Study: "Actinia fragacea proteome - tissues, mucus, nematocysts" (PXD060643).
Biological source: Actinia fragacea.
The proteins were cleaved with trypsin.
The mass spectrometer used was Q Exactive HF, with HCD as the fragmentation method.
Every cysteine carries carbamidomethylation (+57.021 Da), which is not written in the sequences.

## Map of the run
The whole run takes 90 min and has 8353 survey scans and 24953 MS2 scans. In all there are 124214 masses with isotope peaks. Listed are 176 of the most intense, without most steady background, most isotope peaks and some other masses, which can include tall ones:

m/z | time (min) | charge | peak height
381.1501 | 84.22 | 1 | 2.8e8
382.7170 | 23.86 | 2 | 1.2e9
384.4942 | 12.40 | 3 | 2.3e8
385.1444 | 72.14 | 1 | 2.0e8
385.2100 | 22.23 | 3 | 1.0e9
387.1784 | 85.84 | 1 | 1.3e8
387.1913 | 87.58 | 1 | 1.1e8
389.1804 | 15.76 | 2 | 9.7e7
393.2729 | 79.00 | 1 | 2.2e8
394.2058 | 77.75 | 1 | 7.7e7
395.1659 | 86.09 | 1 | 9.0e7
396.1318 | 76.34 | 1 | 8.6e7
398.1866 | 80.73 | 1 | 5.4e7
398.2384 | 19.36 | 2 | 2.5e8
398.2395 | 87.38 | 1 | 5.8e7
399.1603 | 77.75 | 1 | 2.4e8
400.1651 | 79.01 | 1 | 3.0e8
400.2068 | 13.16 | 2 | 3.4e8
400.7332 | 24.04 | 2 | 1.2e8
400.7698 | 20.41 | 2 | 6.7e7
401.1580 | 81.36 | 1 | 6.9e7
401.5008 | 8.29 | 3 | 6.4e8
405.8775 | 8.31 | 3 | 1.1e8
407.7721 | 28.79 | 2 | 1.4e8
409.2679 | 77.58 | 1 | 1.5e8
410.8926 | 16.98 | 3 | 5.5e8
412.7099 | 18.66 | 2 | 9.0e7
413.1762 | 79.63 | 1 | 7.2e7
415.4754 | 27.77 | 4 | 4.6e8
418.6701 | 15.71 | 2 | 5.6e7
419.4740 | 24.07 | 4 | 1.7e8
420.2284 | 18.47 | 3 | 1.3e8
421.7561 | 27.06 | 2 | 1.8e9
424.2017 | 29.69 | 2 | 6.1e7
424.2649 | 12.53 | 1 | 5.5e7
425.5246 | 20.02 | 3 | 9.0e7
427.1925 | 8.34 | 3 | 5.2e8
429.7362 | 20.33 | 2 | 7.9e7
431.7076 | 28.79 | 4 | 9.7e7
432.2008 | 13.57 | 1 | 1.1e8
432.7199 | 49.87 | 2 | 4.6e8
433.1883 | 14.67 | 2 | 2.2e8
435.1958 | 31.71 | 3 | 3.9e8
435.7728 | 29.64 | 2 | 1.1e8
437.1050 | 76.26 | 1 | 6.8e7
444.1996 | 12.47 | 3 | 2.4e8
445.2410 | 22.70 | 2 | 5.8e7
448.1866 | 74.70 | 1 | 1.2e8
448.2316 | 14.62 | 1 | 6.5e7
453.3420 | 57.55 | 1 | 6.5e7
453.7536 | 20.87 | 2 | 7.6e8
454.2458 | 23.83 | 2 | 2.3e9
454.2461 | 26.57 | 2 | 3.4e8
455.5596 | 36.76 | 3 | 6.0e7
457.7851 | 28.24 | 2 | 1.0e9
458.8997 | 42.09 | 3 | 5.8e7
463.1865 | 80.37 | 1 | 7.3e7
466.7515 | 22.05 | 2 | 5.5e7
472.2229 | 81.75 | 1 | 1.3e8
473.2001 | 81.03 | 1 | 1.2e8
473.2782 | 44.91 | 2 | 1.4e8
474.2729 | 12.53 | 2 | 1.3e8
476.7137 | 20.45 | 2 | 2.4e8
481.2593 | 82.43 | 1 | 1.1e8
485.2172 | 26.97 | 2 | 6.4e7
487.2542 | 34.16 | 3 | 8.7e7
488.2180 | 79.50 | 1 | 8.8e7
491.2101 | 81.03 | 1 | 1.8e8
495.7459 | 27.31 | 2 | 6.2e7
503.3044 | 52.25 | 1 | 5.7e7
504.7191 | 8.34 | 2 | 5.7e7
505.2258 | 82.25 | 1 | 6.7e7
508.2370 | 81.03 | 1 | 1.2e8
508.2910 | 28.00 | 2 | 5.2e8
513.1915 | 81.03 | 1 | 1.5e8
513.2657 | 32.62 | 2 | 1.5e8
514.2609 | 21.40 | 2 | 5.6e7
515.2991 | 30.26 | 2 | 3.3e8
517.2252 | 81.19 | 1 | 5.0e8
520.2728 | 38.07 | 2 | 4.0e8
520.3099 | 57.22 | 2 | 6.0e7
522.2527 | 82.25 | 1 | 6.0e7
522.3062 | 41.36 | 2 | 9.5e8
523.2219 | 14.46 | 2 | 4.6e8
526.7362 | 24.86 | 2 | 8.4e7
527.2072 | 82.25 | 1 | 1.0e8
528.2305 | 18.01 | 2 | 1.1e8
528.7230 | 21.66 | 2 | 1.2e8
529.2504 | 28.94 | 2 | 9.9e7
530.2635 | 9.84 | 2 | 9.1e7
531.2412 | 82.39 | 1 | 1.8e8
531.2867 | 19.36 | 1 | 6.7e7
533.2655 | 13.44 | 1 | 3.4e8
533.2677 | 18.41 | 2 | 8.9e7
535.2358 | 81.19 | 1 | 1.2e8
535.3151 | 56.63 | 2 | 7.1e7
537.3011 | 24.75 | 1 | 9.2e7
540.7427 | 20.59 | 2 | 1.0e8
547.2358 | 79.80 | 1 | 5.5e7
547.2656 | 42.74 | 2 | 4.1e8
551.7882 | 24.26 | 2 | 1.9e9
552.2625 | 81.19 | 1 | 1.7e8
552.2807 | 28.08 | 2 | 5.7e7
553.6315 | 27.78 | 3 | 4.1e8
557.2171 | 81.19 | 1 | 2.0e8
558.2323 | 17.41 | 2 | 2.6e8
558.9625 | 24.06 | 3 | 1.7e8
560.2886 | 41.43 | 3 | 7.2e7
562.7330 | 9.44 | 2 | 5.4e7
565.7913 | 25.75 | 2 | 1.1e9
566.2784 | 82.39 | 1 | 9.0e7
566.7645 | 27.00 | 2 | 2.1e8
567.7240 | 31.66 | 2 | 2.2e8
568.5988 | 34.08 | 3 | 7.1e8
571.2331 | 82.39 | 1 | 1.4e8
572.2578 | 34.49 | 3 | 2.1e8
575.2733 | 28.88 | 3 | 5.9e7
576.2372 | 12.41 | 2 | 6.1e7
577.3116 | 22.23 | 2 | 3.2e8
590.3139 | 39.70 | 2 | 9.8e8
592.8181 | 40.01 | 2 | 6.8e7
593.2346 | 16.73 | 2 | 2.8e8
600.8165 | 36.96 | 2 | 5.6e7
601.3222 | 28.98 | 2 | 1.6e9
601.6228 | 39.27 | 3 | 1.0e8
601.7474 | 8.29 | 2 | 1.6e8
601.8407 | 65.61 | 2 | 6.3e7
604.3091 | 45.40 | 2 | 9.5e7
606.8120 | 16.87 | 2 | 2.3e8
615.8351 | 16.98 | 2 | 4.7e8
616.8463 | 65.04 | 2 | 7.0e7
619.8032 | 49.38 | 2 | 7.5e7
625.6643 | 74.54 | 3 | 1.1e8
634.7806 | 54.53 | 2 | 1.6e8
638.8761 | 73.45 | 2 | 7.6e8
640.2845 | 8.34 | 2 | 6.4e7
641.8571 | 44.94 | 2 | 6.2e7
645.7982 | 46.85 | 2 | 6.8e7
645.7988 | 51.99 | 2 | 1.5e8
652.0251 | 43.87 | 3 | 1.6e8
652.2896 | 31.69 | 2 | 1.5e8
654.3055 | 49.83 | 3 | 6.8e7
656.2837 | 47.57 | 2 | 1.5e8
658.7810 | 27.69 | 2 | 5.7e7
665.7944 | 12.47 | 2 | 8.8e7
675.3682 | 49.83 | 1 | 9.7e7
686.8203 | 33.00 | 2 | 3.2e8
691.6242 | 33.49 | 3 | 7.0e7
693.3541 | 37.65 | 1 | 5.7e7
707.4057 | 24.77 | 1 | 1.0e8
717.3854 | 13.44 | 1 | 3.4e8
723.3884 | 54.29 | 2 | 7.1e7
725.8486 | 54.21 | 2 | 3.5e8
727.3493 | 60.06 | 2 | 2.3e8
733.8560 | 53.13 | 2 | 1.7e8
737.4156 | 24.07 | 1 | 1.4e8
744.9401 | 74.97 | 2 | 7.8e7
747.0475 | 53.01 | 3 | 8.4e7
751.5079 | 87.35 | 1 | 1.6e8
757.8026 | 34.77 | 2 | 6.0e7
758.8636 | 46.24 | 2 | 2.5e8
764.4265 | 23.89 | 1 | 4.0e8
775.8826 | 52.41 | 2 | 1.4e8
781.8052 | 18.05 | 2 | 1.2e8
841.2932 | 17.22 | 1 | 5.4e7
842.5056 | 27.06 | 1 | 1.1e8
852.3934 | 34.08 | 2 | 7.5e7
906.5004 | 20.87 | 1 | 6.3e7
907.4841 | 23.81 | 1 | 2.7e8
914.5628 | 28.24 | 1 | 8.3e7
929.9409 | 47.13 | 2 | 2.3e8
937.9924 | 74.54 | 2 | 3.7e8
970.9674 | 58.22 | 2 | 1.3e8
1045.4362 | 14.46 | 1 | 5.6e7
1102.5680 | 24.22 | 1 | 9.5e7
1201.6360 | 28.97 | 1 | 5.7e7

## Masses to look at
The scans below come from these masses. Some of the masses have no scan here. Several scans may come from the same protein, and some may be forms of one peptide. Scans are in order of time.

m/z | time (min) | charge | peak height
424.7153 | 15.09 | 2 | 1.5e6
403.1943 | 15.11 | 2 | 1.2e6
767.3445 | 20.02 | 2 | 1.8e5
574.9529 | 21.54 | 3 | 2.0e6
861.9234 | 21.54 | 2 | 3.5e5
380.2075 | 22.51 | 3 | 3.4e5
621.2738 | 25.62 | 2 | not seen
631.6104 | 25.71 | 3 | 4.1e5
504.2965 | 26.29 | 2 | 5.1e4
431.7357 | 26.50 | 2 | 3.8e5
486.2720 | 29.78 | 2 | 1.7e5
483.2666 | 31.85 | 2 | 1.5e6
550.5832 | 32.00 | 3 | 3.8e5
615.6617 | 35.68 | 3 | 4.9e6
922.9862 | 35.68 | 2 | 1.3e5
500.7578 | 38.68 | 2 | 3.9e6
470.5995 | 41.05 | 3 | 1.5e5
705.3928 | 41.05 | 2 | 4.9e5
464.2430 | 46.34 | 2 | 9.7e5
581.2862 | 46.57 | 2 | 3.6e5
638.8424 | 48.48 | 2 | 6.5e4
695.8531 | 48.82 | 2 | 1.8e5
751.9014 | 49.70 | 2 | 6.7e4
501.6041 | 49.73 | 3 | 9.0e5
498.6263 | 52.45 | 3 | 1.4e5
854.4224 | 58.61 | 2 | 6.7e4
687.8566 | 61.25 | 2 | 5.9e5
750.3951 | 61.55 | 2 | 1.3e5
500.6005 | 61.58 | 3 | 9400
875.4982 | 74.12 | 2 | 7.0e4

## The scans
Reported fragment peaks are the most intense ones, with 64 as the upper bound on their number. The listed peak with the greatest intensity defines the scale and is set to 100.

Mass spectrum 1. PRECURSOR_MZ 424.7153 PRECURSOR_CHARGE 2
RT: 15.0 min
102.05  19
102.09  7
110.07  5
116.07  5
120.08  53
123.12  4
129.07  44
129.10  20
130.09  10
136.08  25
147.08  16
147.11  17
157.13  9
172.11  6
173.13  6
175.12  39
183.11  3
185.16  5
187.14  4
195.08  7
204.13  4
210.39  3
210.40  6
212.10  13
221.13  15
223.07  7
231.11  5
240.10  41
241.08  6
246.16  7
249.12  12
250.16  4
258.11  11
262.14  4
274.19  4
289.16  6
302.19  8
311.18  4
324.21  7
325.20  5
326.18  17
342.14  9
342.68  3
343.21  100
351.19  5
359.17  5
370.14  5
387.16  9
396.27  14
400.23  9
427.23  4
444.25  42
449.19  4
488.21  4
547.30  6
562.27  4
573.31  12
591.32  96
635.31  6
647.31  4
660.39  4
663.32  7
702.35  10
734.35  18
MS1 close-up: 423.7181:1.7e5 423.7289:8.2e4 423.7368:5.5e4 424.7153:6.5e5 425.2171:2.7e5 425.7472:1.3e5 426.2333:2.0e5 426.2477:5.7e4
Top hit: EQFTPAR
Match confidence: near certain
Next best: none close
Source protein: F-actin-capping protein subunit alpha (LOC116307558, A0A6P8JA57, Actinia tenebrosa)
Annotated peaks: 102.05: a(1) | 120.08: imm. F | 175.12: y(1) | 221.13: int FT-CO | 231.11: int FT-H2O | 240.10: b(2)-H2O | 241.08: b(2)-NH3 | 246.16: y(2) | 249.12: int FT | 258.11: b(2) | 325.20: y(3)-H2O | 326.18: y(3)-NH3 | 343.21: y(3) | 351.19: y(6)-H2O^2 | 387.16: b(3)-H2O | 427.23: y(4)-NH3 | 444.25: y(4) | 488.21: b(4)-H2O | 573.31: y(5)-H2O | 591.32: y(5) | 702.35: y(6)-NH3

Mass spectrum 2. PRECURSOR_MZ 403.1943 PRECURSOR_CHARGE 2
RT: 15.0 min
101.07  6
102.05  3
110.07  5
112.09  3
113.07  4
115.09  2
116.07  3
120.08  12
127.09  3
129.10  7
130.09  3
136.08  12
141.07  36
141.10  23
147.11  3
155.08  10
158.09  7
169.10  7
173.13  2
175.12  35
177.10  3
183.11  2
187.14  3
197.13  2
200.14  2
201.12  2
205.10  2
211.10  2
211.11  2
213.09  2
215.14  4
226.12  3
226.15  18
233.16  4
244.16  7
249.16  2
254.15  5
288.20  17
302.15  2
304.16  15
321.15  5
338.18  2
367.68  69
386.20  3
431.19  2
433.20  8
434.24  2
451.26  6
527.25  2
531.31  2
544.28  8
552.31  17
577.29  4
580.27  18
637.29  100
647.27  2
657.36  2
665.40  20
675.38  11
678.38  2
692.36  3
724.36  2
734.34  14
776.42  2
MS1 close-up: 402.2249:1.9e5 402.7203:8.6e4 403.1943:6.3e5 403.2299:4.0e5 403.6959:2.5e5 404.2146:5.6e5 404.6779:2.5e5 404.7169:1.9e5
Top hit: APGFEER
Match confidence: near certain
Next best: none close
Source protein: protein-ribulosamine 3-kinase (LOC116288769, A0A6P8H884, Actinia tenebrosa)
Annotated peaks: 102.05: imm. E | 112.09: imm. R-NH3 | 120.08: imm. F | 127.09: int PG-CO | 141.10: a(2) | 155.08: int PG | 158.09: y(1)-NH3 | 169.10: b(2) | 175.12: y(1) | 177.10: int GF-CO | 205.10: int GF | 226.12: b(3) | 302.15: int PGF | 304.16: y(2) | 367.68: y(6)^2 | 431.19: int PGFE | 433.20: y(3) | 580.27: y(4) | 637.29: y(5) | 734.34: y(6)

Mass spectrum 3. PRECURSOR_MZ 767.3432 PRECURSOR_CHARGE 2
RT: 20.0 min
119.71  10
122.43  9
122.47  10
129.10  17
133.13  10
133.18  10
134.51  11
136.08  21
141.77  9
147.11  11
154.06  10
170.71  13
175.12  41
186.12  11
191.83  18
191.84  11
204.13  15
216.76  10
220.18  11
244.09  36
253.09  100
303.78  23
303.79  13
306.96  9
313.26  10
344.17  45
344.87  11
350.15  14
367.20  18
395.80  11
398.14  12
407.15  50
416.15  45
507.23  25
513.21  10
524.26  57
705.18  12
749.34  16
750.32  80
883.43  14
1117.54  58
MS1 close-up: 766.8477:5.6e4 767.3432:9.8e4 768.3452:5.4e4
Top hit: DHYPHGVCTVYGK via the M+1 peak
Match confidence: very likely
Next best: none close
Source protein: F-actin-capping protein subunit alpha (LOC116307558, A0A6P8JA57, Actinia tenebrosa)
Annotated peaks: 129.10: y(1)-H2O | 136.08: imm. Y | 147.11: y(1) | 186.12: y(2)-H2O | 204.13: y(2) | 253.09: b(2) | 367.20: y(3) | 398.14: b(3)-H2O | 416.15: b(3) | 883.43: y(8) | 1117.54: y(10)

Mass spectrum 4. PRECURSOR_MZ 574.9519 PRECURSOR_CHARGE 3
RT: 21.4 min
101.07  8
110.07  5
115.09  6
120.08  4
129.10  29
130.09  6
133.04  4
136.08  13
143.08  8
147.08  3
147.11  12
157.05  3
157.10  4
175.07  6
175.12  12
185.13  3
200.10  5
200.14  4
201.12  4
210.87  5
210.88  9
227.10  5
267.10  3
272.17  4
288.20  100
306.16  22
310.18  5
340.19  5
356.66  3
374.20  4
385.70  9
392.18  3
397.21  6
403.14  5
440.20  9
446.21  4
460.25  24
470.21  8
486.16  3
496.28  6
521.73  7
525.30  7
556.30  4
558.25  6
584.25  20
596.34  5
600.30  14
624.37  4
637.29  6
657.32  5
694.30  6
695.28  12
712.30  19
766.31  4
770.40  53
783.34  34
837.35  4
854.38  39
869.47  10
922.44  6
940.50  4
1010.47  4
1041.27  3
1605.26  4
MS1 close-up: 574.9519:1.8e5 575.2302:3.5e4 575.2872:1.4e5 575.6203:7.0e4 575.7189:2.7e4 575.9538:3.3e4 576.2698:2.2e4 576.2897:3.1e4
Top hit: SSAKPEIGVAAQNCYK
Match confidence: near certain
Next best: none close
Source protein: Triosephosphate isomerase (LOC116304410, A0A6P8IS64, Actinia tenebrosa)
Annotated peaks: 101.07: imm. Q | 115.09: int AA-CO | 129.10: y(1)-H2O | 130.09: y(1)-NH3 | 133.04: imm. C(cam) | 136.08: imm. Y | 143.08: int AA | 147.08: a(2) | 147.11: y(1) | 157.10: int GV | 175.07: b(2) | 200.10: int AQ | 200.14: int AK | 227.10: int PE | 310.18: y(2) | 340.19: int PEI | 356.66: y(5)^2 | 374.20: b(4) | 385.70: b(8)^2 | 392.18: y(6)^2 | 397.21: int PEIG | 403.14: int QNC | 470.21: y(3) | 496.28: int PEIGV | 584.25: y(4) | 600.30: b(6) | 695.28: y(5)-NH3 | 712.30: y(5) | 766.31: y(6)-NH3 | 770.40: b(8) | 783.34: y(6) | 837.35: y(7)-NH3 | 854.38: y(7) | 869.47: b(9) | 940.50: b(10) | 1010.47: y(9)

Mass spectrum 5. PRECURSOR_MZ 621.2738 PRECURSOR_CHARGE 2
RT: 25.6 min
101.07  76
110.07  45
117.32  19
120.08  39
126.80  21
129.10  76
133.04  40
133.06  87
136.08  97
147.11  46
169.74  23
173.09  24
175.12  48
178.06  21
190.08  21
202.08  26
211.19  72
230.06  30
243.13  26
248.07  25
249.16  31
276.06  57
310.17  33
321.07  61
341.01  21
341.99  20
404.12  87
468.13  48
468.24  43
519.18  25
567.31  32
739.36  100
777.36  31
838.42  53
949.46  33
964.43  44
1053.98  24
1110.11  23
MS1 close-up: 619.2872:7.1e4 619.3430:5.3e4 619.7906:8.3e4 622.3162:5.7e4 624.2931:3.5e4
Top hit: DCQVGDVGTYK
Match confidence: near certain
Next best: none close
Source protein: Titin-like isoform X3 (LOC116288075, A0A6P8HDK5, Actinia tenebrosa)
Annotated peaks: 101.07: imm. Q | 129.10: y(1)-H2O | 133.04: imm. C(cam) | 136.08: imm. Y | 147.11: y(1) | 248.07: a(2) | 276.06: b(2) | 310.17: y(2) | 404.12: b(3) | 468.24: y(4) | 567.31: y(5) | 739.36: y(7) | 838.42: y(8) | 949.46: y(9)-NH3

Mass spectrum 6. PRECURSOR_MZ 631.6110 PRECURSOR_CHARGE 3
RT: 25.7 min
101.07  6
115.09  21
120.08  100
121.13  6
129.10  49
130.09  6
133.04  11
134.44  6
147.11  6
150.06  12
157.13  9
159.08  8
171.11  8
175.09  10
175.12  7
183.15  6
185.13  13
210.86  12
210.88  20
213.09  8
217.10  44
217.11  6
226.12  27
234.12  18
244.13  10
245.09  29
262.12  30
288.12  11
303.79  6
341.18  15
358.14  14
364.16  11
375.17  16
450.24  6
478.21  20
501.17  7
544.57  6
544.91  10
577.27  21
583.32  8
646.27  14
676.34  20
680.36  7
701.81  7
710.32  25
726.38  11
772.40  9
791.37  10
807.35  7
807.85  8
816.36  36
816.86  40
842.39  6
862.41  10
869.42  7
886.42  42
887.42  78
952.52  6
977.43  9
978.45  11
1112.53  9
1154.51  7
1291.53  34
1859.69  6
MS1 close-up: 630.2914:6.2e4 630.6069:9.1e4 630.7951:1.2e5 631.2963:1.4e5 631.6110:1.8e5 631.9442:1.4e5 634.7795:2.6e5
Top hit: FNPDKPGCDADVVNGCK
Match confidence: near certain
Next best: none close
Source protein: Uncharacterized protein LOC116295164 (LOC116295164, A0A6P8I1K6, Actinia tenebrosa)
Annotated peaks: 120.08: imm. F | 129.10: y(1)-H2O | 130.09: y(1)-NH3 | 133.04: imm. C(cam) | 147.11: y(1) | 234.12: a(2) | 245.09: b(2)-NH3 | 262.12: b(2) | 341.18: int PDK | 364.16: y(3) | 478.21: y(4) | 501.17: int PGCDA | 544.57: y(15)^3 | 544.91: y(15)^3 isotope | 577.27: y(5) | 646.27: y(12)^2 | 676.34: y(6) | 701.81: y(13)-NH3^2 | 710.32: y(13)^2 | 791.37: y(7) | 807.35: y(15)-H2O^2 | 807.85: y(15)-NH3^2 | 816.36: y(15)^2 | 816.86: y(15)^2 isotope | 862.41: y(8) | 977.43: y(9) | 1291.53: y(12)

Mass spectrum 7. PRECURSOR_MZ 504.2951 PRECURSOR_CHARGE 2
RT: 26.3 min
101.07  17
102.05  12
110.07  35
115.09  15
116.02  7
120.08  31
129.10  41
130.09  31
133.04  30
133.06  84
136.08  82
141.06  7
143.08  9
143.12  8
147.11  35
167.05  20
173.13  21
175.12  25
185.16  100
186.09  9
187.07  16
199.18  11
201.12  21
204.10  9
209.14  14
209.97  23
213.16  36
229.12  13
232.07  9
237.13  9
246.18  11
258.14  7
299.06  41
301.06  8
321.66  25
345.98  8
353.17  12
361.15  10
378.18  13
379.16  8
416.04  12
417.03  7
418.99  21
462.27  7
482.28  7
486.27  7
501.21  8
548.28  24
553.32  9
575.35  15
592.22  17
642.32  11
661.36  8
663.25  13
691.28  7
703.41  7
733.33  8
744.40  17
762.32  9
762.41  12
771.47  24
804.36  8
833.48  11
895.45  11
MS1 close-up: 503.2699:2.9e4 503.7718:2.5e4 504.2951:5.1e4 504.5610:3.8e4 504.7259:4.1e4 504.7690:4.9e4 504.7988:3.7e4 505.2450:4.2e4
Top hit: RLYDLTVK
Match confidence: very likely
Next best: none close
Source protein: Titin-like isoform X3 (LOC116288075, A0A6P8HDK5, Actinia tenebrosa)
Annotated peaks: 129.10: y(1)-H2O | 130.09: y(1)-NH3 | 136.08: imm. Y | 147.11: y(1) | 246.18: y(2) | 548.28: b(4) | 575.35: y(5) | 661.36: b(5) | 744.40: b(6)-H2O | 762.41: b(6) | 833.48: y(7)-H2O

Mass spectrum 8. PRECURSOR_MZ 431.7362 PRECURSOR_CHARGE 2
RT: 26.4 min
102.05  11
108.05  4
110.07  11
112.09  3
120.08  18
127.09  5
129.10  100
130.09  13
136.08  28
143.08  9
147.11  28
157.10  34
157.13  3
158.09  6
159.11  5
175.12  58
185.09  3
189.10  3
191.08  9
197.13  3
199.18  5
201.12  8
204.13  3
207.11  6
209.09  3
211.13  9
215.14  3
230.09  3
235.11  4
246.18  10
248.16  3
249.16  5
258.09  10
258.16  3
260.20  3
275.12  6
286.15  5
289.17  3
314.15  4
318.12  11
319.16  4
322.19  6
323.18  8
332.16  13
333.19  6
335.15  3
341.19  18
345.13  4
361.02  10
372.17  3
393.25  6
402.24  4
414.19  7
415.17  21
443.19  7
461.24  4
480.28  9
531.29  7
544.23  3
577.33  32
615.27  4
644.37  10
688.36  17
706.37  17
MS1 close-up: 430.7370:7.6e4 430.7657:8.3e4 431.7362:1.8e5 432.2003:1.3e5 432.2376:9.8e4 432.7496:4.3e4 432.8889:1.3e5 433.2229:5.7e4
Top hit: GVEPSFVK
Match confidence: near certain
Next best: none close
Source protein: Titin-like isoform X3 (LOC116288075, A0A6P8HDK5, Actinia tenebrosa)
Annotated peaks: 102.05: imm. E | 120.08: imm. F | 129.10: a(2) | 130.09: y(1)-NH3 | 147.11: y(1) | 157.10: b(2) | 185.09: int PS | 207.11: int SF-CO | 235.11: int SF | 246.18: y(2) | 289.17: y(5)^2 | 314.15: int PSF-H2O | 332.16: int PSF | 393.25: y(3) | 480.28: y(4) | 577.33: y(5) | 688.36: y(6)-H2O | 706.37: y(6)

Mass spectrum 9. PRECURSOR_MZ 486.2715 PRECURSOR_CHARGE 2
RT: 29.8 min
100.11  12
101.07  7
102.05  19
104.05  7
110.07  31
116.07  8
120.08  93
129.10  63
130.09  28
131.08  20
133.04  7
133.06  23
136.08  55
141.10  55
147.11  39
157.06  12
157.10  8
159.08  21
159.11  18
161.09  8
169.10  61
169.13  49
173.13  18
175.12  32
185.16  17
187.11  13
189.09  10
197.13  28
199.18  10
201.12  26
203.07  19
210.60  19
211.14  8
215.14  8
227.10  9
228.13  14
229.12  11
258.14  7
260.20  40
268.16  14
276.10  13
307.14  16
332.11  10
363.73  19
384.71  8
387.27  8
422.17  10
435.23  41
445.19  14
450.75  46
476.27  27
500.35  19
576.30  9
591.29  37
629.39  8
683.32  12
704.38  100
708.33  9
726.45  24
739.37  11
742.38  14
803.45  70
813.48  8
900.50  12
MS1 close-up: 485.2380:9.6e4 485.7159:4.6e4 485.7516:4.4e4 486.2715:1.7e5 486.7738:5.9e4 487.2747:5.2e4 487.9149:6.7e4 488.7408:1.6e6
Top hit: APVLDSELK
Match confidence: near certain
Next best: none close
Source protein: Titin-like isoform X3 (LOC116288075, A0A6P8HDK5, Actinia tenebrosa)
Annotated peaks: 102.05: imm. E | 129.10: y(1)-H2O | 130.09: y(1)-NH3 | 141.10: a(2) | 147.11: y(1) | 169.10: b(2) | 260.20: y(2) | 268.16: b(3) | 332.11: int DSE | 445.19: int LDSE | 450.75: y(8)^2 | 476.27: y(4) | 591.29: y(5) | 704.38: y(6) | 803.45: y(7) | 900.50: y(8)

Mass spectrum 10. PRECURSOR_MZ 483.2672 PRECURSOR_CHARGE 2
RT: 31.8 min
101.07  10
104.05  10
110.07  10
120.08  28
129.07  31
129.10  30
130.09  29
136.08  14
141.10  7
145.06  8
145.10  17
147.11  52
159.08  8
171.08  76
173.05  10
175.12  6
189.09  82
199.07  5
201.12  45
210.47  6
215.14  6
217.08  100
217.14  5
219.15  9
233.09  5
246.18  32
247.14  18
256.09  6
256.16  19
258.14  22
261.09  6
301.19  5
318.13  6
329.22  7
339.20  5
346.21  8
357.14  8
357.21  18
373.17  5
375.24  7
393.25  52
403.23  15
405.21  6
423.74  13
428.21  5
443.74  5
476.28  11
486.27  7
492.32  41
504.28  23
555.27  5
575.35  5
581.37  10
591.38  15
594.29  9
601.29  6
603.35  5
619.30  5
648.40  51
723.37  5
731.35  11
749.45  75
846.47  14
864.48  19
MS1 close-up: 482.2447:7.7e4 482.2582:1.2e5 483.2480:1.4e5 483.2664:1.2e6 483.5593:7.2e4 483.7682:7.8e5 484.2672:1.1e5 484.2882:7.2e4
Top hit: TDTGVVFVK
Match confidence: near certain
Next best: none close
Source protein: protein-ribulosamine 3-kinase (LOC116288769, A0A6P8H884, Actinia tenebrosa)
Annotated peaks: 120.08: imm. F | 129.10: y(1)-H2O | 130.09: y(1)-NH3 | 147.11: y(1) | 159.08: int TG | 189.09: a(2) | 199.07: b(2)-H2O | 217.08: b(2) | 219.15: int VF-CO | 246.18: y(2) | 247.14: int VF | 256.16: int GVV | 258.14: int TGV | 318.13: b(3) | 346.21: int VVF | 357.14: b(4)-H2O | 357.21: int TGVV | 373.17: int DTGV | 375.24: y(3)-H2O | 393.25: y(3) | 403.23: int GVVF | 423.74: y(8)-H2O^2 | 492.32: y(4) | 555.27: b(6)-H2O | 591.38: y(5) | 648.40: y(6) | 749.45: y(7) | 846.47: y(8)-H2O | 864.48: y(8)

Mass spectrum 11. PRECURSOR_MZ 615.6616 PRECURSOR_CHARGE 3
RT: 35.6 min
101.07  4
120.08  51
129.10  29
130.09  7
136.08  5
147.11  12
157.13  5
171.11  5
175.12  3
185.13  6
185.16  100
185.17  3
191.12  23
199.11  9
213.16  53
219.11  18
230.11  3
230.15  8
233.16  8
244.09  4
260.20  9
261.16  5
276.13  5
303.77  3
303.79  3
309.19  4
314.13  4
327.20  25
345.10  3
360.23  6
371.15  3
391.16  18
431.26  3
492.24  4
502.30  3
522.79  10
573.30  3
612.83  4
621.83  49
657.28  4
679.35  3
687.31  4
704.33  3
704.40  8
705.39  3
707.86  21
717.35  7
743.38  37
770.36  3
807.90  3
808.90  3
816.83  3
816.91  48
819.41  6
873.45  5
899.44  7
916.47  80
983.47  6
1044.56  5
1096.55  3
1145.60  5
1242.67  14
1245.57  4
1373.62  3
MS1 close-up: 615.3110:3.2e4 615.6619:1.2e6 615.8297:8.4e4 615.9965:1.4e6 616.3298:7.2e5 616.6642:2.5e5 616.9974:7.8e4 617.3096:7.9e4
Top hit: VLFAGDPTKPDTTNQIK
Match confidence: near certain
Next best: none close
Source protein: Uncharacterized protein LOC116291022 (LOC116291022, A0A6P8HMX1, Actinia tenebrosa)
Annotated peaks: 101.07: imm. Q | 120.08: imm. F | 129.10: y(1)-H2O | 130.09: y(1)-NH3 | 147.11: y(1) | 171.11: int PT-CO | 185.16: a(2) | 191.12: int FA-CO | 199.11: int PT | 213.16: b(2) | 219.11: int FA | 230.15: int TK | 233.16: int LF-CO | 244.09: int AGD | 260.20: y(2) | 261.16: int LF | 276.13: int FAG | 309.19: int PTK-H2O | 314.13: int DPT | 327.20: int PTK | 360.23: b(3) | 371.15: int GDPT | 391.16: int FAGD | 431.26: b(4) | 502.30: y(4) | 522.79: y(9)^2 | 573.30: y(10)^2 | 621.83: y(11)^2 | 657.28: int PDTTNQ | 679.35: y(12)^2 | 707.86: y(13)^2 | 743.38: y(14)^2 | 807.90: y(15)-H2O^2 | 816.91: y(15)^2 | 819.41: y(7) | 873.45: y(16)^2 | 899.44: y(8)-NH3 | 916.47: y(8) | 1044.56: y(9) | 1145.60: y(10) | 1242.67: y(11)

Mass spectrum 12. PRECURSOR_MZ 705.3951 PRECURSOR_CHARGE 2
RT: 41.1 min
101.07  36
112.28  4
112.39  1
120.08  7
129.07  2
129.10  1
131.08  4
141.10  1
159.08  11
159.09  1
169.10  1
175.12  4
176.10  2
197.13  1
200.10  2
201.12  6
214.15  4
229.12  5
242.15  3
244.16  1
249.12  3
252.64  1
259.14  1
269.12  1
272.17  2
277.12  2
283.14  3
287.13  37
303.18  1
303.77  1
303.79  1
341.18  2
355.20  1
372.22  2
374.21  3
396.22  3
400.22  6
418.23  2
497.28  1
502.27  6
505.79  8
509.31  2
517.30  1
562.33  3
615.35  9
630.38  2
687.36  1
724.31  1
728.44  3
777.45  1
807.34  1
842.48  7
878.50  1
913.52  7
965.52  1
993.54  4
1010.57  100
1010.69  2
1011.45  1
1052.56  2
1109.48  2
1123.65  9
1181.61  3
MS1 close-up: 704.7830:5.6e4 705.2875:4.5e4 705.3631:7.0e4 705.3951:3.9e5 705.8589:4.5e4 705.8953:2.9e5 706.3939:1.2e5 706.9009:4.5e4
Top hit: SAQLPANLIQAQR
Match confidence: near certain
Next best: none close
Source protein: 6-phosphogluconate dehydrogenase, decarboxylating (LOC116298045, A0A6P8IBN0, Actinia tenebrosa)
Annotated peaks: 101.07: imm. Q | 131.08: a(2) | 141.10: int PA-CO | 159.08: b(2) | 169.10: int PA | 175.12: y(1) | 200.10: int AQ | 214.15: int QL-CO | 242.15: int QL | 259.14: a(3) | 269.12: b(3)-H2O | 283.14: int PAN | 287.13: b(3) | 303.18: y(2) | 372.22: a(4) | 374.21: y(3) | 396.22: int LPAN | 400.22: b(4) | 502.27: y(4) | 505.79: y(9)^2 | 509.31: int PANLI | 562.33: y(10)^2 | 615.35: y(5) | 728.44: y(6) | 842.48: y(7) | 913.52: y(8) | 993.54: y(9)-NH3 | 1010.57: y(9) | 1123.65: y(10)
Probable second peptide in the scan: VEESSTFLVEAAK, charge 2, m/z 705.36; its peaks: 229.12: b(2) | 418.23: y(4) | 517.30: y(5) | 630.38: y(6) | 777.45: y(7) | 878.50: y(8) | 965.52: y(9) | 1052.56: y(10) | 1181.61: y(11)

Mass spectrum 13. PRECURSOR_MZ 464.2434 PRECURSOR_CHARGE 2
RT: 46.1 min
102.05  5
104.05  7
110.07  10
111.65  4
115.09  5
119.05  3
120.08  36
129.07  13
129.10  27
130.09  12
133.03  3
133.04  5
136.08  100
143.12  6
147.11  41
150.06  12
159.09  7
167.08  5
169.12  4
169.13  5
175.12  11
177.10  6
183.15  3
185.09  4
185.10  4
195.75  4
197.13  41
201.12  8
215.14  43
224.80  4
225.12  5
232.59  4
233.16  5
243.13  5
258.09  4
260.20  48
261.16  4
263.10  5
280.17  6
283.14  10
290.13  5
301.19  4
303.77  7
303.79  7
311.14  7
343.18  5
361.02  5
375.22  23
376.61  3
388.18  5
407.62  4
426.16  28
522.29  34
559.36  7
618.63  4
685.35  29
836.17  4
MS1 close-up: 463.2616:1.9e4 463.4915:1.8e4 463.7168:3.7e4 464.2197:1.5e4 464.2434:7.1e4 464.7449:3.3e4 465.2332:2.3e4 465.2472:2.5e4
Top hit: EIYFDIK
Match confidence: very likely
Next best: none close
Source protein: Prostaglandin E synthase 3-like (LOC116299501, A0A6P8IA38, Actinia tenebrosa)
Annotated peaks: 102.05: a(1) | 120.08: imm. F | 129.10: y(1)-H2O | 130.09: y(1)-NH3 | 136.08: imm. Y | 147.11: y(1) | 215.14: a(2) | 225.12: b(2)-H2O | 243.13: b(2) | 260.20: y(2) | 263.10: int FD | 283.14: int YF-CO | 311.14: int YF | 343.18: y(5)^2 | 375.22: y(3) | 388.18: b(3)-H2O | 426.16: int YFD | 522.29: y(4) | 685.35: y(5)

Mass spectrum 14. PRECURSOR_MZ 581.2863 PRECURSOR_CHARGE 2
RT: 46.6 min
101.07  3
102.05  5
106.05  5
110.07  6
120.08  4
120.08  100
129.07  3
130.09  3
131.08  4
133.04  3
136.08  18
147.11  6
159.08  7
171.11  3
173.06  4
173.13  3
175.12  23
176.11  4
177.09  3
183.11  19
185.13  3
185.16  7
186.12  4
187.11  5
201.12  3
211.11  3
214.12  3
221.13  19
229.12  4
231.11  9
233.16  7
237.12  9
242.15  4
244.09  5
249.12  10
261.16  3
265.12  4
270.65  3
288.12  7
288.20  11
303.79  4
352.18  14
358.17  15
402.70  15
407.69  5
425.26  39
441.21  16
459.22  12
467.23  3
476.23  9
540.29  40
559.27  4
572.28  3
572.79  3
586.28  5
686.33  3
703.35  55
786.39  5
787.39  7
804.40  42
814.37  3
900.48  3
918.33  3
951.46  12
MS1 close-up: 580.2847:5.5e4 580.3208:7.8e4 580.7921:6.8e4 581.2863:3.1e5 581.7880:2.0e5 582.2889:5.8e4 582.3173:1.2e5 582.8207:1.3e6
Top hit: [-17.0265]-QVFTYDHLR
Match confidence: near certain
Next best: none close
Source protein: F-actin-capping protein subunit alpha (LOC116307558, A0A6P8JA57, Actinia tenebrosa)
Annotated peaks: 101.07: imm. Q | 110.07: imm. H | 120.08: imm. F | 136.08: imm. Y | 175.12: y(1) | 183.11: a(2) | 211.11: b(2) | 221.13: int FT-CO | 231.11: int FT-H2O | 237.12: int TY-CO | 249.12: int FT | 265.12: int TY | 270.65: y(4)^2 | 288.20: y(2) | 352.18: y(5)^2 | 358.17: b(3) | 402.70: y(6)^2 | 425.26: y(3) | 441.21: b(4)-H2O | 459.22: b(4) | 467.23: y(7)-H2O^2 | 476.23: y(7)^2 | 540.29: y(4) | 572.28: parent-H2O^2 | 686.33: y(5)-NH3 | 703.35: y(5) | 786.39: y(6)-H2O | 804.40: y(6) | 951.46: y(7)

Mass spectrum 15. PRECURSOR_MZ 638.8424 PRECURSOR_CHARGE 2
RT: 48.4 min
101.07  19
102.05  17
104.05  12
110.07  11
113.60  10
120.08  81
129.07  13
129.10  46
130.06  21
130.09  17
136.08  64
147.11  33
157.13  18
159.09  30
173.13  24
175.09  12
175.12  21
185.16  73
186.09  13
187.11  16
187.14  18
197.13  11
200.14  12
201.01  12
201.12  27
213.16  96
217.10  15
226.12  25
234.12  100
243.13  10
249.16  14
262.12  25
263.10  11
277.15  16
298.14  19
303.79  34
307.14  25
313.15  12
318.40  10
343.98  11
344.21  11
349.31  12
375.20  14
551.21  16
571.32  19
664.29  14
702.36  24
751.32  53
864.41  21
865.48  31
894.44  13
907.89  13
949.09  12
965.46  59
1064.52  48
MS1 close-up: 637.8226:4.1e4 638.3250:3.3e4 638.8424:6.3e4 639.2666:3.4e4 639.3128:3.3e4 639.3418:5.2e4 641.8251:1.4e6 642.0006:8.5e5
Top hit: VLVTISLEDCK
Match confidence: near certain
Next best: none close
Source protein: Prostaglandin E synthase 3-like (LOC116299501, A0A6P8IA38, Actinia tenebrosa)
Annotated peaks: 102.05: imm. E | 129.10: y(1)-H2O | 130.09: y(1)-NH3 | 147.11: y(1) | 185.16: a(2) | 213.16: b(2) | 307.14: y(2) | 551.21: y(4) | 664.29: y(5) | 751.32: y(6) | 864.41: y(7) | 965.46: y(8) | 1064.52: y(9)

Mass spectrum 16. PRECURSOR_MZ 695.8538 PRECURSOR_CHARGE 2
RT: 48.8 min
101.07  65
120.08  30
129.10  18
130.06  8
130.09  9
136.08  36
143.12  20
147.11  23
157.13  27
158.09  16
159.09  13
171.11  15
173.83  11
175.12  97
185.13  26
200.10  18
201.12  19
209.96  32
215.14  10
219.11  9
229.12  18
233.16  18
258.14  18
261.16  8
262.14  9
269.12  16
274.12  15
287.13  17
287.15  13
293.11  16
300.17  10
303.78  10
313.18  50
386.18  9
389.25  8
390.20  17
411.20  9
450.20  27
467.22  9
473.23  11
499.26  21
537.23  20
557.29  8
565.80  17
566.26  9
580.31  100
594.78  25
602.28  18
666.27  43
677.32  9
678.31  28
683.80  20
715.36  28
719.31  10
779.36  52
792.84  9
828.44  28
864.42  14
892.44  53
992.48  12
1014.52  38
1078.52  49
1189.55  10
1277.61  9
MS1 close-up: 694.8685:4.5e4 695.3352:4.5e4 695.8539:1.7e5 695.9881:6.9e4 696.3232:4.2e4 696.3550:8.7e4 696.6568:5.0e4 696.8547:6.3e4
Top hit: IAQWLLEM[+15.9949]GADK
Match confidence: near certain
Next best: none close
Source protein: Myotrophin-like (LOC116307112, A0A6P8J7P5, Actinia tenebrosa)
Annotated peaks: 101.07: imm. Q | 129.10: y(1)-H2O | 130.09: y(1)-NH3 | 147.11: y(1) | 157.13: a(2) | 159.09: imm. W | 185.13: b(2) | 262.14: y(2) | 313.18: b(3) | 386.18: int AQW | 390.20: y(4) | 473.23: y(5)-CH4SO | 499.26: b(4) | 537.23: y(5) | 594.78: y(10)-H2O^2 | 602.28: y(6)-CH4SO | 666.27: y(6) | 715.36: y(7)-CH4SO | 779.36: y(7) | 828.44: y(8)-CH4SO | 892.44: y(8) | 1014.52: y(9)-CH4SO | 1078.52: y(9) | 1189.55: y(10)-NH3 | 1277.61: y(11)

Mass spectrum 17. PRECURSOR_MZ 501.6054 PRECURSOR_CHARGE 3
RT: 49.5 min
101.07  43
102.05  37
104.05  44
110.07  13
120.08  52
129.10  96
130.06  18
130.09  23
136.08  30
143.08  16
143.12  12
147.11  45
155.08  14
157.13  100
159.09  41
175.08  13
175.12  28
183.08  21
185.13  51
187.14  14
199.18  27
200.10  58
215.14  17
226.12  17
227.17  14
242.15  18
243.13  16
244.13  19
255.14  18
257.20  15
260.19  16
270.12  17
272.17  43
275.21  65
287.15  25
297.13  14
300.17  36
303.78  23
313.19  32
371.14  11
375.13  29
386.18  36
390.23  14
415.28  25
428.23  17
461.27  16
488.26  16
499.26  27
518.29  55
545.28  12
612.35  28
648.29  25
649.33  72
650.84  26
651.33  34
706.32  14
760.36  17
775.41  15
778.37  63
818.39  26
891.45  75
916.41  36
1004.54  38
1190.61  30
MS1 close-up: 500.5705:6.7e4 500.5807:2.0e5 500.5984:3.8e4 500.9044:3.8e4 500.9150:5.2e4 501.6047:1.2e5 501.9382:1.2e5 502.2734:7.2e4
Compared with scan 16, the neutral mass is about 112.10 Da heavier. Recurring here: that scan's b(2), b(3), b(4) and y(1). Moved by the same mass: scan 16's y(5) to 649.33 (y(6) here), y(6) to 778.37 (y(7) here), y(7) to 891.45 (y(8) here), y(8) to 1004.54 (y(9) here), y(9) to 1190.61 (y(10) here).
Top hit: IAQWLLEMGADKK
Match confidence: near certain
Next best: none close
Source protein: Myotrophin-like (LOC116307112, A0A6P8J7P5, Actinia tenebrosa)
Annotated peaks: 101.07: imm. Q | 102.05: imm. E | 104.05: imm. M | 129.10: y(1)-H2O | 130.09: y(1)-NH3 | 147.11: y(1) | 157.13: a(2) | 159.09: imm. W | 185.13: b(2) | 199.18: int LL-CO | 200.10: int AQ | 215.14: int LE-CO | 227.17: int LL | 243.13: int LE | 244.13: int DK | 257.20: y(2)-H2O | 272.17: int WL-CO | 275.21: y(2) | 300.17: int WL | 313.19: b(3) | 375.13: int MGAD | 386.18: int AQW | 390.23: y(3) | 428.23: int QWL | 461.27: y(4) | 499.26: b(4) | 518.29: y(5) | 612.35: b(5) | 649.33: y(6) | 650.84: y(11)-H2O^2 | 651.33: y(11)-NH3^2 | 760.36: y(7)-H2O | 778.37: y(7) | 891.45: y(8) | 1004.54: y(9) | 1190.61: y(10)

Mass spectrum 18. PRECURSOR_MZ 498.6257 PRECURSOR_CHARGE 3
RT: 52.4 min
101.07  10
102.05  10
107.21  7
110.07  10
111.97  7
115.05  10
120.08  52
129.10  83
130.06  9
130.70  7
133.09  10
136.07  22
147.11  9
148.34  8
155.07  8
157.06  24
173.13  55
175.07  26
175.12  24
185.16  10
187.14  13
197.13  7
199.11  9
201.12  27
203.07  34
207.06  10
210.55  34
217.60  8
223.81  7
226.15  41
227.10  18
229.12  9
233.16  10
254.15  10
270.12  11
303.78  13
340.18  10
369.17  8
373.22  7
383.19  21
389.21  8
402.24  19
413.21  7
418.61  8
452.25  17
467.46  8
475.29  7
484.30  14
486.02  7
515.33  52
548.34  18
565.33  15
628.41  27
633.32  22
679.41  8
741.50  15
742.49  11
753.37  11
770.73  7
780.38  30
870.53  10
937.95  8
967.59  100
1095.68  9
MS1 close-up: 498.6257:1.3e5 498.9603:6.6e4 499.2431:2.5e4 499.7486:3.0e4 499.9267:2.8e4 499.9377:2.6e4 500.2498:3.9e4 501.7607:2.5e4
Top hit: SDVPKPEILLNLR
Match confidence: near certain
Next best: none close
Source protein: Titin-like isoform X3 (LOC116288075, A0A6P8HDK5, Actinia tenebrosa)
Annotated peaks: 102.05: imm. E | 175.07: a(2) | 175.12: y(1) | 203.07: b(2) | 340.18: int PEI | 402.24: y(3) | 452.25: int PKPE | 475.29: y(8)-H2O^2 | 484.30: y(8)^2 | 515.33: y(4) | 548.34: y(9)^2 | 565.33: int PKPEI | 628.41: y(5) | 741.50: y(6) | 753.37: b(7) | 870.53: y(7) | 967.59: y(8) | 1095.68: y(9)

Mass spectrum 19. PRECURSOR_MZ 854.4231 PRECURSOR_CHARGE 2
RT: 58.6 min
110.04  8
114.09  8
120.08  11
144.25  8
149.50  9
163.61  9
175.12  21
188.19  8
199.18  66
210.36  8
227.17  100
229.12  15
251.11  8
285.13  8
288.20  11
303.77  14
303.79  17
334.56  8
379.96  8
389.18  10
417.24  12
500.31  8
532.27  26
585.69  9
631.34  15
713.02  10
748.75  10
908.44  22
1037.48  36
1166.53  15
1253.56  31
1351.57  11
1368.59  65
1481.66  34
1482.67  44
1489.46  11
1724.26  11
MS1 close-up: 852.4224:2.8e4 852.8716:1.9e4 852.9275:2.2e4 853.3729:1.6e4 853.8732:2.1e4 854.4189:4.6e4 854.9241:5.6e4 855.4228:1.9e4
Top hit: ILIDSEENYVDELR
Match confidence: near certain
Next best: none close
Source protein: Titin-like isoform X3 (LOC116288075, A0A6P8HDK5, Actinia tenebrosa)
Annotated peaks: 175.12: y(1) | 199.18: a(2) | 227.17: b(2) | 229.12: int ID | 288.20: y(2) | 417.24: y(3) | 532.27: y(4) | 631.34: y(5) | 908.44: y(7) | 1037.48: y(8) | 1166.53: y(9) | 1253.56: y(10) | 1351.57: y(11)-NH3 | 1368.59: y(11) | 1481.66: y(12) | 1482.67: y(12) isotope

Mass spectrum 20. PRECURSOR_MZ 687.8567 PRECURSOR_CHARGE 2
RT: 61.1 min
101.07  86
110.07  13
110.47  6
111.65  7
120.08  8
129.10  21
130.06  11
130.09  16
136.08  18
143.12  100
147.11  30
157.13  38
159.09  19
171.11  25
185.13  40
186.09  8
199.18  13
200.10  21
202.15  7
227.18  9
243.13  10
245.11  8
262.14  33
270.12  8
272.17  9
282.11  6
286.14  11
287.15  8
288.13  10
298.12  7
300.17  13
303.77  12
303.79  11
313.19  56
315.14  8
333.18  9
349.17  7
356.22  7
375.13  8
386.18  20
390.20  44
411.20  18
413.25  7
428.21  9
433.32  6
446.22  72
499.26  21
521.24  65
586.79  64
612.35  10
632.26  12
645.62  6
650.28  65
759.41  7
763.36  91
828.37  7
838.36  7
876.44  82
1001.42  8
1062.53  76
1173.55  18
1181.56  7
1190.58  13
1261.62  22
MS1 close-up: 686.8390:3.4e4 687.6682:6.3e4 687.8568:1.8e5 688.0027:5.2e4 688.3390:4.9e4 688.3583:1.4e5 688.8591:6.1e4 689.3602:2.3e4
Against scan 16, the neutral mass is about 15.99 Da lighter. Shared peaks include scan 16's b(2), b(3), b(4), y(1), y(2) and y(4). Shifted by that mass: that scan's y(5) to 521.24, y(6) to 650.28, y(7) to 763.36, y(8) to 876.44, y(9) to 1062.53.
Top hit: IAQWLLEMGADK
Match confidence: near certain
Next best: none close
Source protein: Myotrophin-like (LOC116307112, A0A6P8J7P5, Actinia tenebrosa)
Annotated peaks: 101.07: imm. Q | 129.10: y(1)-H2O | 130.09: y(1)-NH3 | 147.11: y(1) | 157.13: a(2) | 159.09: imm. W | 185.13: b(2) | 199.18: int LL-CO | 200.10: int AQ | 227.18: int LL | 243.13: int LE | 245.11: y(2)-NH3 | 262.14: y(2) | 272.17: int WL-CO | 287.15: int QW-CO | 300.17: int WL | 313.19: b(3) | 315.14: int QW | 333.18: y(3) | 356.22: int LLE | 375.13: int MGAD | 386.18: int AQW | 390.20: y(4) | 413.25: int WLL | 499.26: b(4) | 521.24: y(5) | 586.79: y(10)-H2O^2 | 612.35: b(5) | 632.26: y(6)-H2O | 650.28: y(6) | 763.36: y(7) | 876.44: y(8) | 1062.53: y(9) | 1173.55: y(10)-NH3 | 1190.58: y(10) | 1261.62: y(11)

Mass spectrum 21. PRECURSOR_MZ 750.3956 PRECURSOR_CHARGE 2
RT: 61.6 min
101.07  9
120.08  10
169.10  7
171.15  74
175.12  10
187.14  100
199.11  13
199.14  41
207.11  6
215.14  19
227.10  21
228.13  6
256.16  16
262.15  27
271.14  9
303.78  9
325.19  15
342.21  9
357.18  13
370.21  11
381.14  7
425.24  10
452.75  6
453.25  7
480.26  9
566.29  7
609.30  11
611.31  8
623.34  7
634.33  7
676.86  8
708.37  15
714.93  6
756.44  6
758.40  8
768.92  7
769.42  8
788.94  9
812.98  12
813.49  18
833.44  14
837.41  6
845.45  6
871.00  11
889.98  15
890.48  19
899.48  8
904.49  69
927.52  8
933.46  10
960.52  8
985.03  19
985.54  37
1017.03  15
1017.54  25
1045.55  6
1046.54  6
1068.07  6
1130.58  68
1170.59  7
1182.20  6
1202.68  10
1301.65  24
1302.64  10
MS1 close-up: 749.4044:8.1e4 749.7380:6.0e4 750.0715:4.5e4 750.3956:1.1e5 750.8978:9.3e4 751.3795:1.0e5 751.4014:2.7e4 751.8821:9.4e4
Top hit: VVGNPEPVVEWFK
Match confidence: near certain
Next best: none close
Source protein: Titin-like isoform X3 (LOC116288075, A0A6P8HDK5, Actinia tenebrosa)
Annotated peaks: 120.08: imm. F | 171.15: a(2) | 199.14: b(2) | 256.16: b(3) | 271.14: int VGN | 342.21: a(4) | 370.21: b(4) | 425.24: int EPVV | 452.75: y(7)^2 | 453.25: y(7)^2 isotope | 480.26: y(3) | 609.30: y(4) | 611.31: int PVVEW | 708.37: y(5) | 904.49: y(7) | 1130.58: y(9) | 1301.65: y(11)

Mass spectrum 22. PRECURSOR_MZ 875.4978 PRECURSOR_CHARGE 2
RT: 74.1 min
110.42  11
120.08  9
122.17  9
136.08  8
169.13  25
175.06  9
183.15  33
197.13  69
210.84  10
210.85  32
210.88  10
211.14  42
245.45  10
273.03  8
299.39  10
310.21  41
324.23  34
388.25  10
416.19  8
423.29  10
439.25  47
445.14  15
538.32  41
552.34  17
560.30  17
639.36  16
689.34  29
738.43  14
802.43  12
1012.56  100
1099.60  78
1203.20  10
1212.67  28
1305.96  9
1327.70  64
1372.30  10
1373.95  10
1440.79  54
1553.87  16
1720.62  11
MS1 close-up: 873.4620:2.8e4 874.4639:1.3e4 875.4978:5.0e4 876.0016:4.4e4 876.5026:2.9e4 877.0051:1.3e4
Top hit: VPIIDISPLIEGDQIK
Match confidence: near certain
Next best: none close
Source protein: Probable iron/ascorbate oxidoreductase DDB_G0283291 (LOC116302403, A0A6P8IKR2, Actinia tenebrosa)
Annotated peaks: 169.13: a(2) | 183.15: int PI-CO | 197.13: b(2) | 211.14: int PI | 310.21: b(3) | 324.23: int PII | 388.25: y(3) | 423.29: b(4) | 439.25: int PIID | 538.32: b(5) | 552.34: int PIIDI | 560.30: y(5) | 639.36: int PIIDIS | 689.34: y(6) | 738.43: b(7) | 802.43: y(7) | 1012.56: y(9) | 1099.60: y(10) | 1212.67: y(11) | 1327.70: y(12) | 1440.79: y(13) | 1553.87: y(14)

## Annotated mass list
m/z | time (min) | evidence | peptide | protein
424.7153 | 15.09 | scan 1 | EQFTPAR | F-actin-capping protein subunit alpha (A0A6P8JA57)
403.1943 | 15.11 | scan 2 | APGFEER | protein-ribulosamine 3-kinase (A0A6P8H884)
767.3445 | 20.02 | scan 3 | DHYPHGVCTVYGK via the M+1 peak | F-actin-capping protein subunit alpha (A0A6P8JA57)
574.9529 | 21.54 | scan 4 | SSAKPEIGVAAQNCYK | Triosephosphate isomerase (A0A6P8IS64)
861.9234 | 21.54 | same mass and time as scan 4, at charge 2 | SSAKPEIGVAAQNCYK | Triosephosphate isomerase (A0A6P8IS64)
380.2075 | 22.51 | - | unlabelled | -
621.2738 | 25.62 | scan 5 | DCQVGDVGTYK | Titin-like isoform X3 (A0A6P8HDK5)
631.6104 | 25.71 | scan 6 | FNPDKPGCDADVVNGCK | Uncharacterized protein LOC116295164 (A0A6P8I1K6)
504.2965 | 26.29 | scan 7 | RLYDLTVK | Titin-like isoform X3 (A0A6P8HDK5)
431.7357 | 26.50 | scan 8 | GVEPSFVK | Titin-like isoform X3 (A0A6P8HDK5)
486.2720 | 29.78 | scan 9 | APVLDSELK | Titin-like isoform X3 (A0A6P8HDK5)
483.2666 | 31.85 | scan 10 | TDTGVVFVK | protein-ribulosamine 3-kinase (A0A6P8H884)
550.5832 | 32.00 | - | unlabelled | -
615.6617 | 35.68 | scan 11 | VLFAGDPTKPDTTNQIK | Uncharacterized protein LOC116291022 (A0A6P8HMX1)
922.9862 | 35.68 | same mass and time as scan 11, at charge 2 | VLFAGDPTKPDTTNQIK | Uncharacterized protein LOC116291022 (A0A6P8HMX1)
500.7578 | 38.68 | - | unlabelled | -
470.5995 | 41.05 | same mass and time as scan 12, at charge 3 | SAQLPANLIQAQR | 6-phosphogluconate dehydrogenase, decarboxylating (A0A6P8IBN0)
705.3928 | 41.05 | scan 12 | SAQLPANLIQAQR | 6-phosphogluconate dehydrogenase, decarboxylating (A0A6P8IBN0)
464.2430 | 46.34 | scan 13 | EIYFDIK | Prostaglandin E synthase 3-like (A0A6P8IA38)
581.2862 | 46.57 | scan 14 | [-17.0265]-QVFTYDHLR | F-actin-capping protein subunit alpha (A0A6P8JA57)
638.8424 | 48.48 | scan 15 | VLVTISLEDCK | Prostaglandin E synthase 3-like (A0A6P8IA38)
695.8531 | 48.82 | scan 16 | IAQWLLEM[+15.9949]GADK | Myotrophin-like (A0A6P8J7P5)
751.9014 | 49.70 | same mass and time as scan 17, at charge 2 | IAQWLLEMGADKK | Myotrophin-like (A0A6P8J7P5)
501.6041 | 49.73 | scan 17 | IAQWLLEMGADKK | Myotrophin-like (A0A6P8J7P5)
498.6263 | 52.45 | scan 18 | SDVPKPEILLNLR | Titin-like isoform X3 (A0A6P8HDK5)
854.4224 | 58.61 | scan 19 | ILIDSEENYVDELR | Titin-like isoform X3 (A0A6P8HDK5)
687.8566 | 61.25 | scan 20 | IAQWLLEMGADK | Myotrophin-like (A0A6P8J7P5)
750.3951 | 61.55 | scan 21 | VVGNPEPVVEWFK | Titin-like isoform X3 (A0A6P8HDK5)
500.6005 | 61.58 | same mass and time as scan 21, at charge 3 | VVGNPEPVVEWFK | Titin-like isoform X3 (A0A6P8HDK5)
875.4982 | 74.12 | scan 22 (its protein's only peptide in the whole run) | VPIIDISPLIEGDQIK | Probable iron/ascorbate oxidoreductase DDB_G0283291 (A0A6P8IKR2) (rests on one peptide)

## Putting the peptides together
- Scans 1, 3 and 14: 3 peptides of F-actin-capping protein subunit alpha (LOC116307558, A0A6P8JA57, Actinia tenebrosa). These scans cover residues 60-66, 94-102 and 134-146 of its 289 residues.
- Scans 2 and 10: 2 peptides of protein-ribulosamine 3-kinase (LOC116288769, A0A6P8H884, Actinia tenebrosa). These scans cover residues 42-50 and 268-274 of its 308 residues.
- Scans 5, 7, 8, 9, 18, 19 and 21: 7 peptides of Titin-like isoform X3 (LOC116288075, A0A6P8HDK5, Actinia tenebrosa). These scans cover residues 1974-1987, 2509-2516, 4538-4550, 6966-6974, 11879-11891, 11945-11955 and 12295-12302 of its 15255 residues.
- Scans 13 and 15: 2 peptides of Prostaglandin E synthase 3-like (LOC116299501, A0A6P8IA38, Actinia tenebrosa). These scans cover residues 18-28 and 75-81 of its 163 residues.
- Scans 16, 17 and 20: 2 peptides of Myotrophin-like (LOC116307112, A0A6P8J7P5, Actinia tenebrosa). These scans cover residues 82-94 of its 117 residues.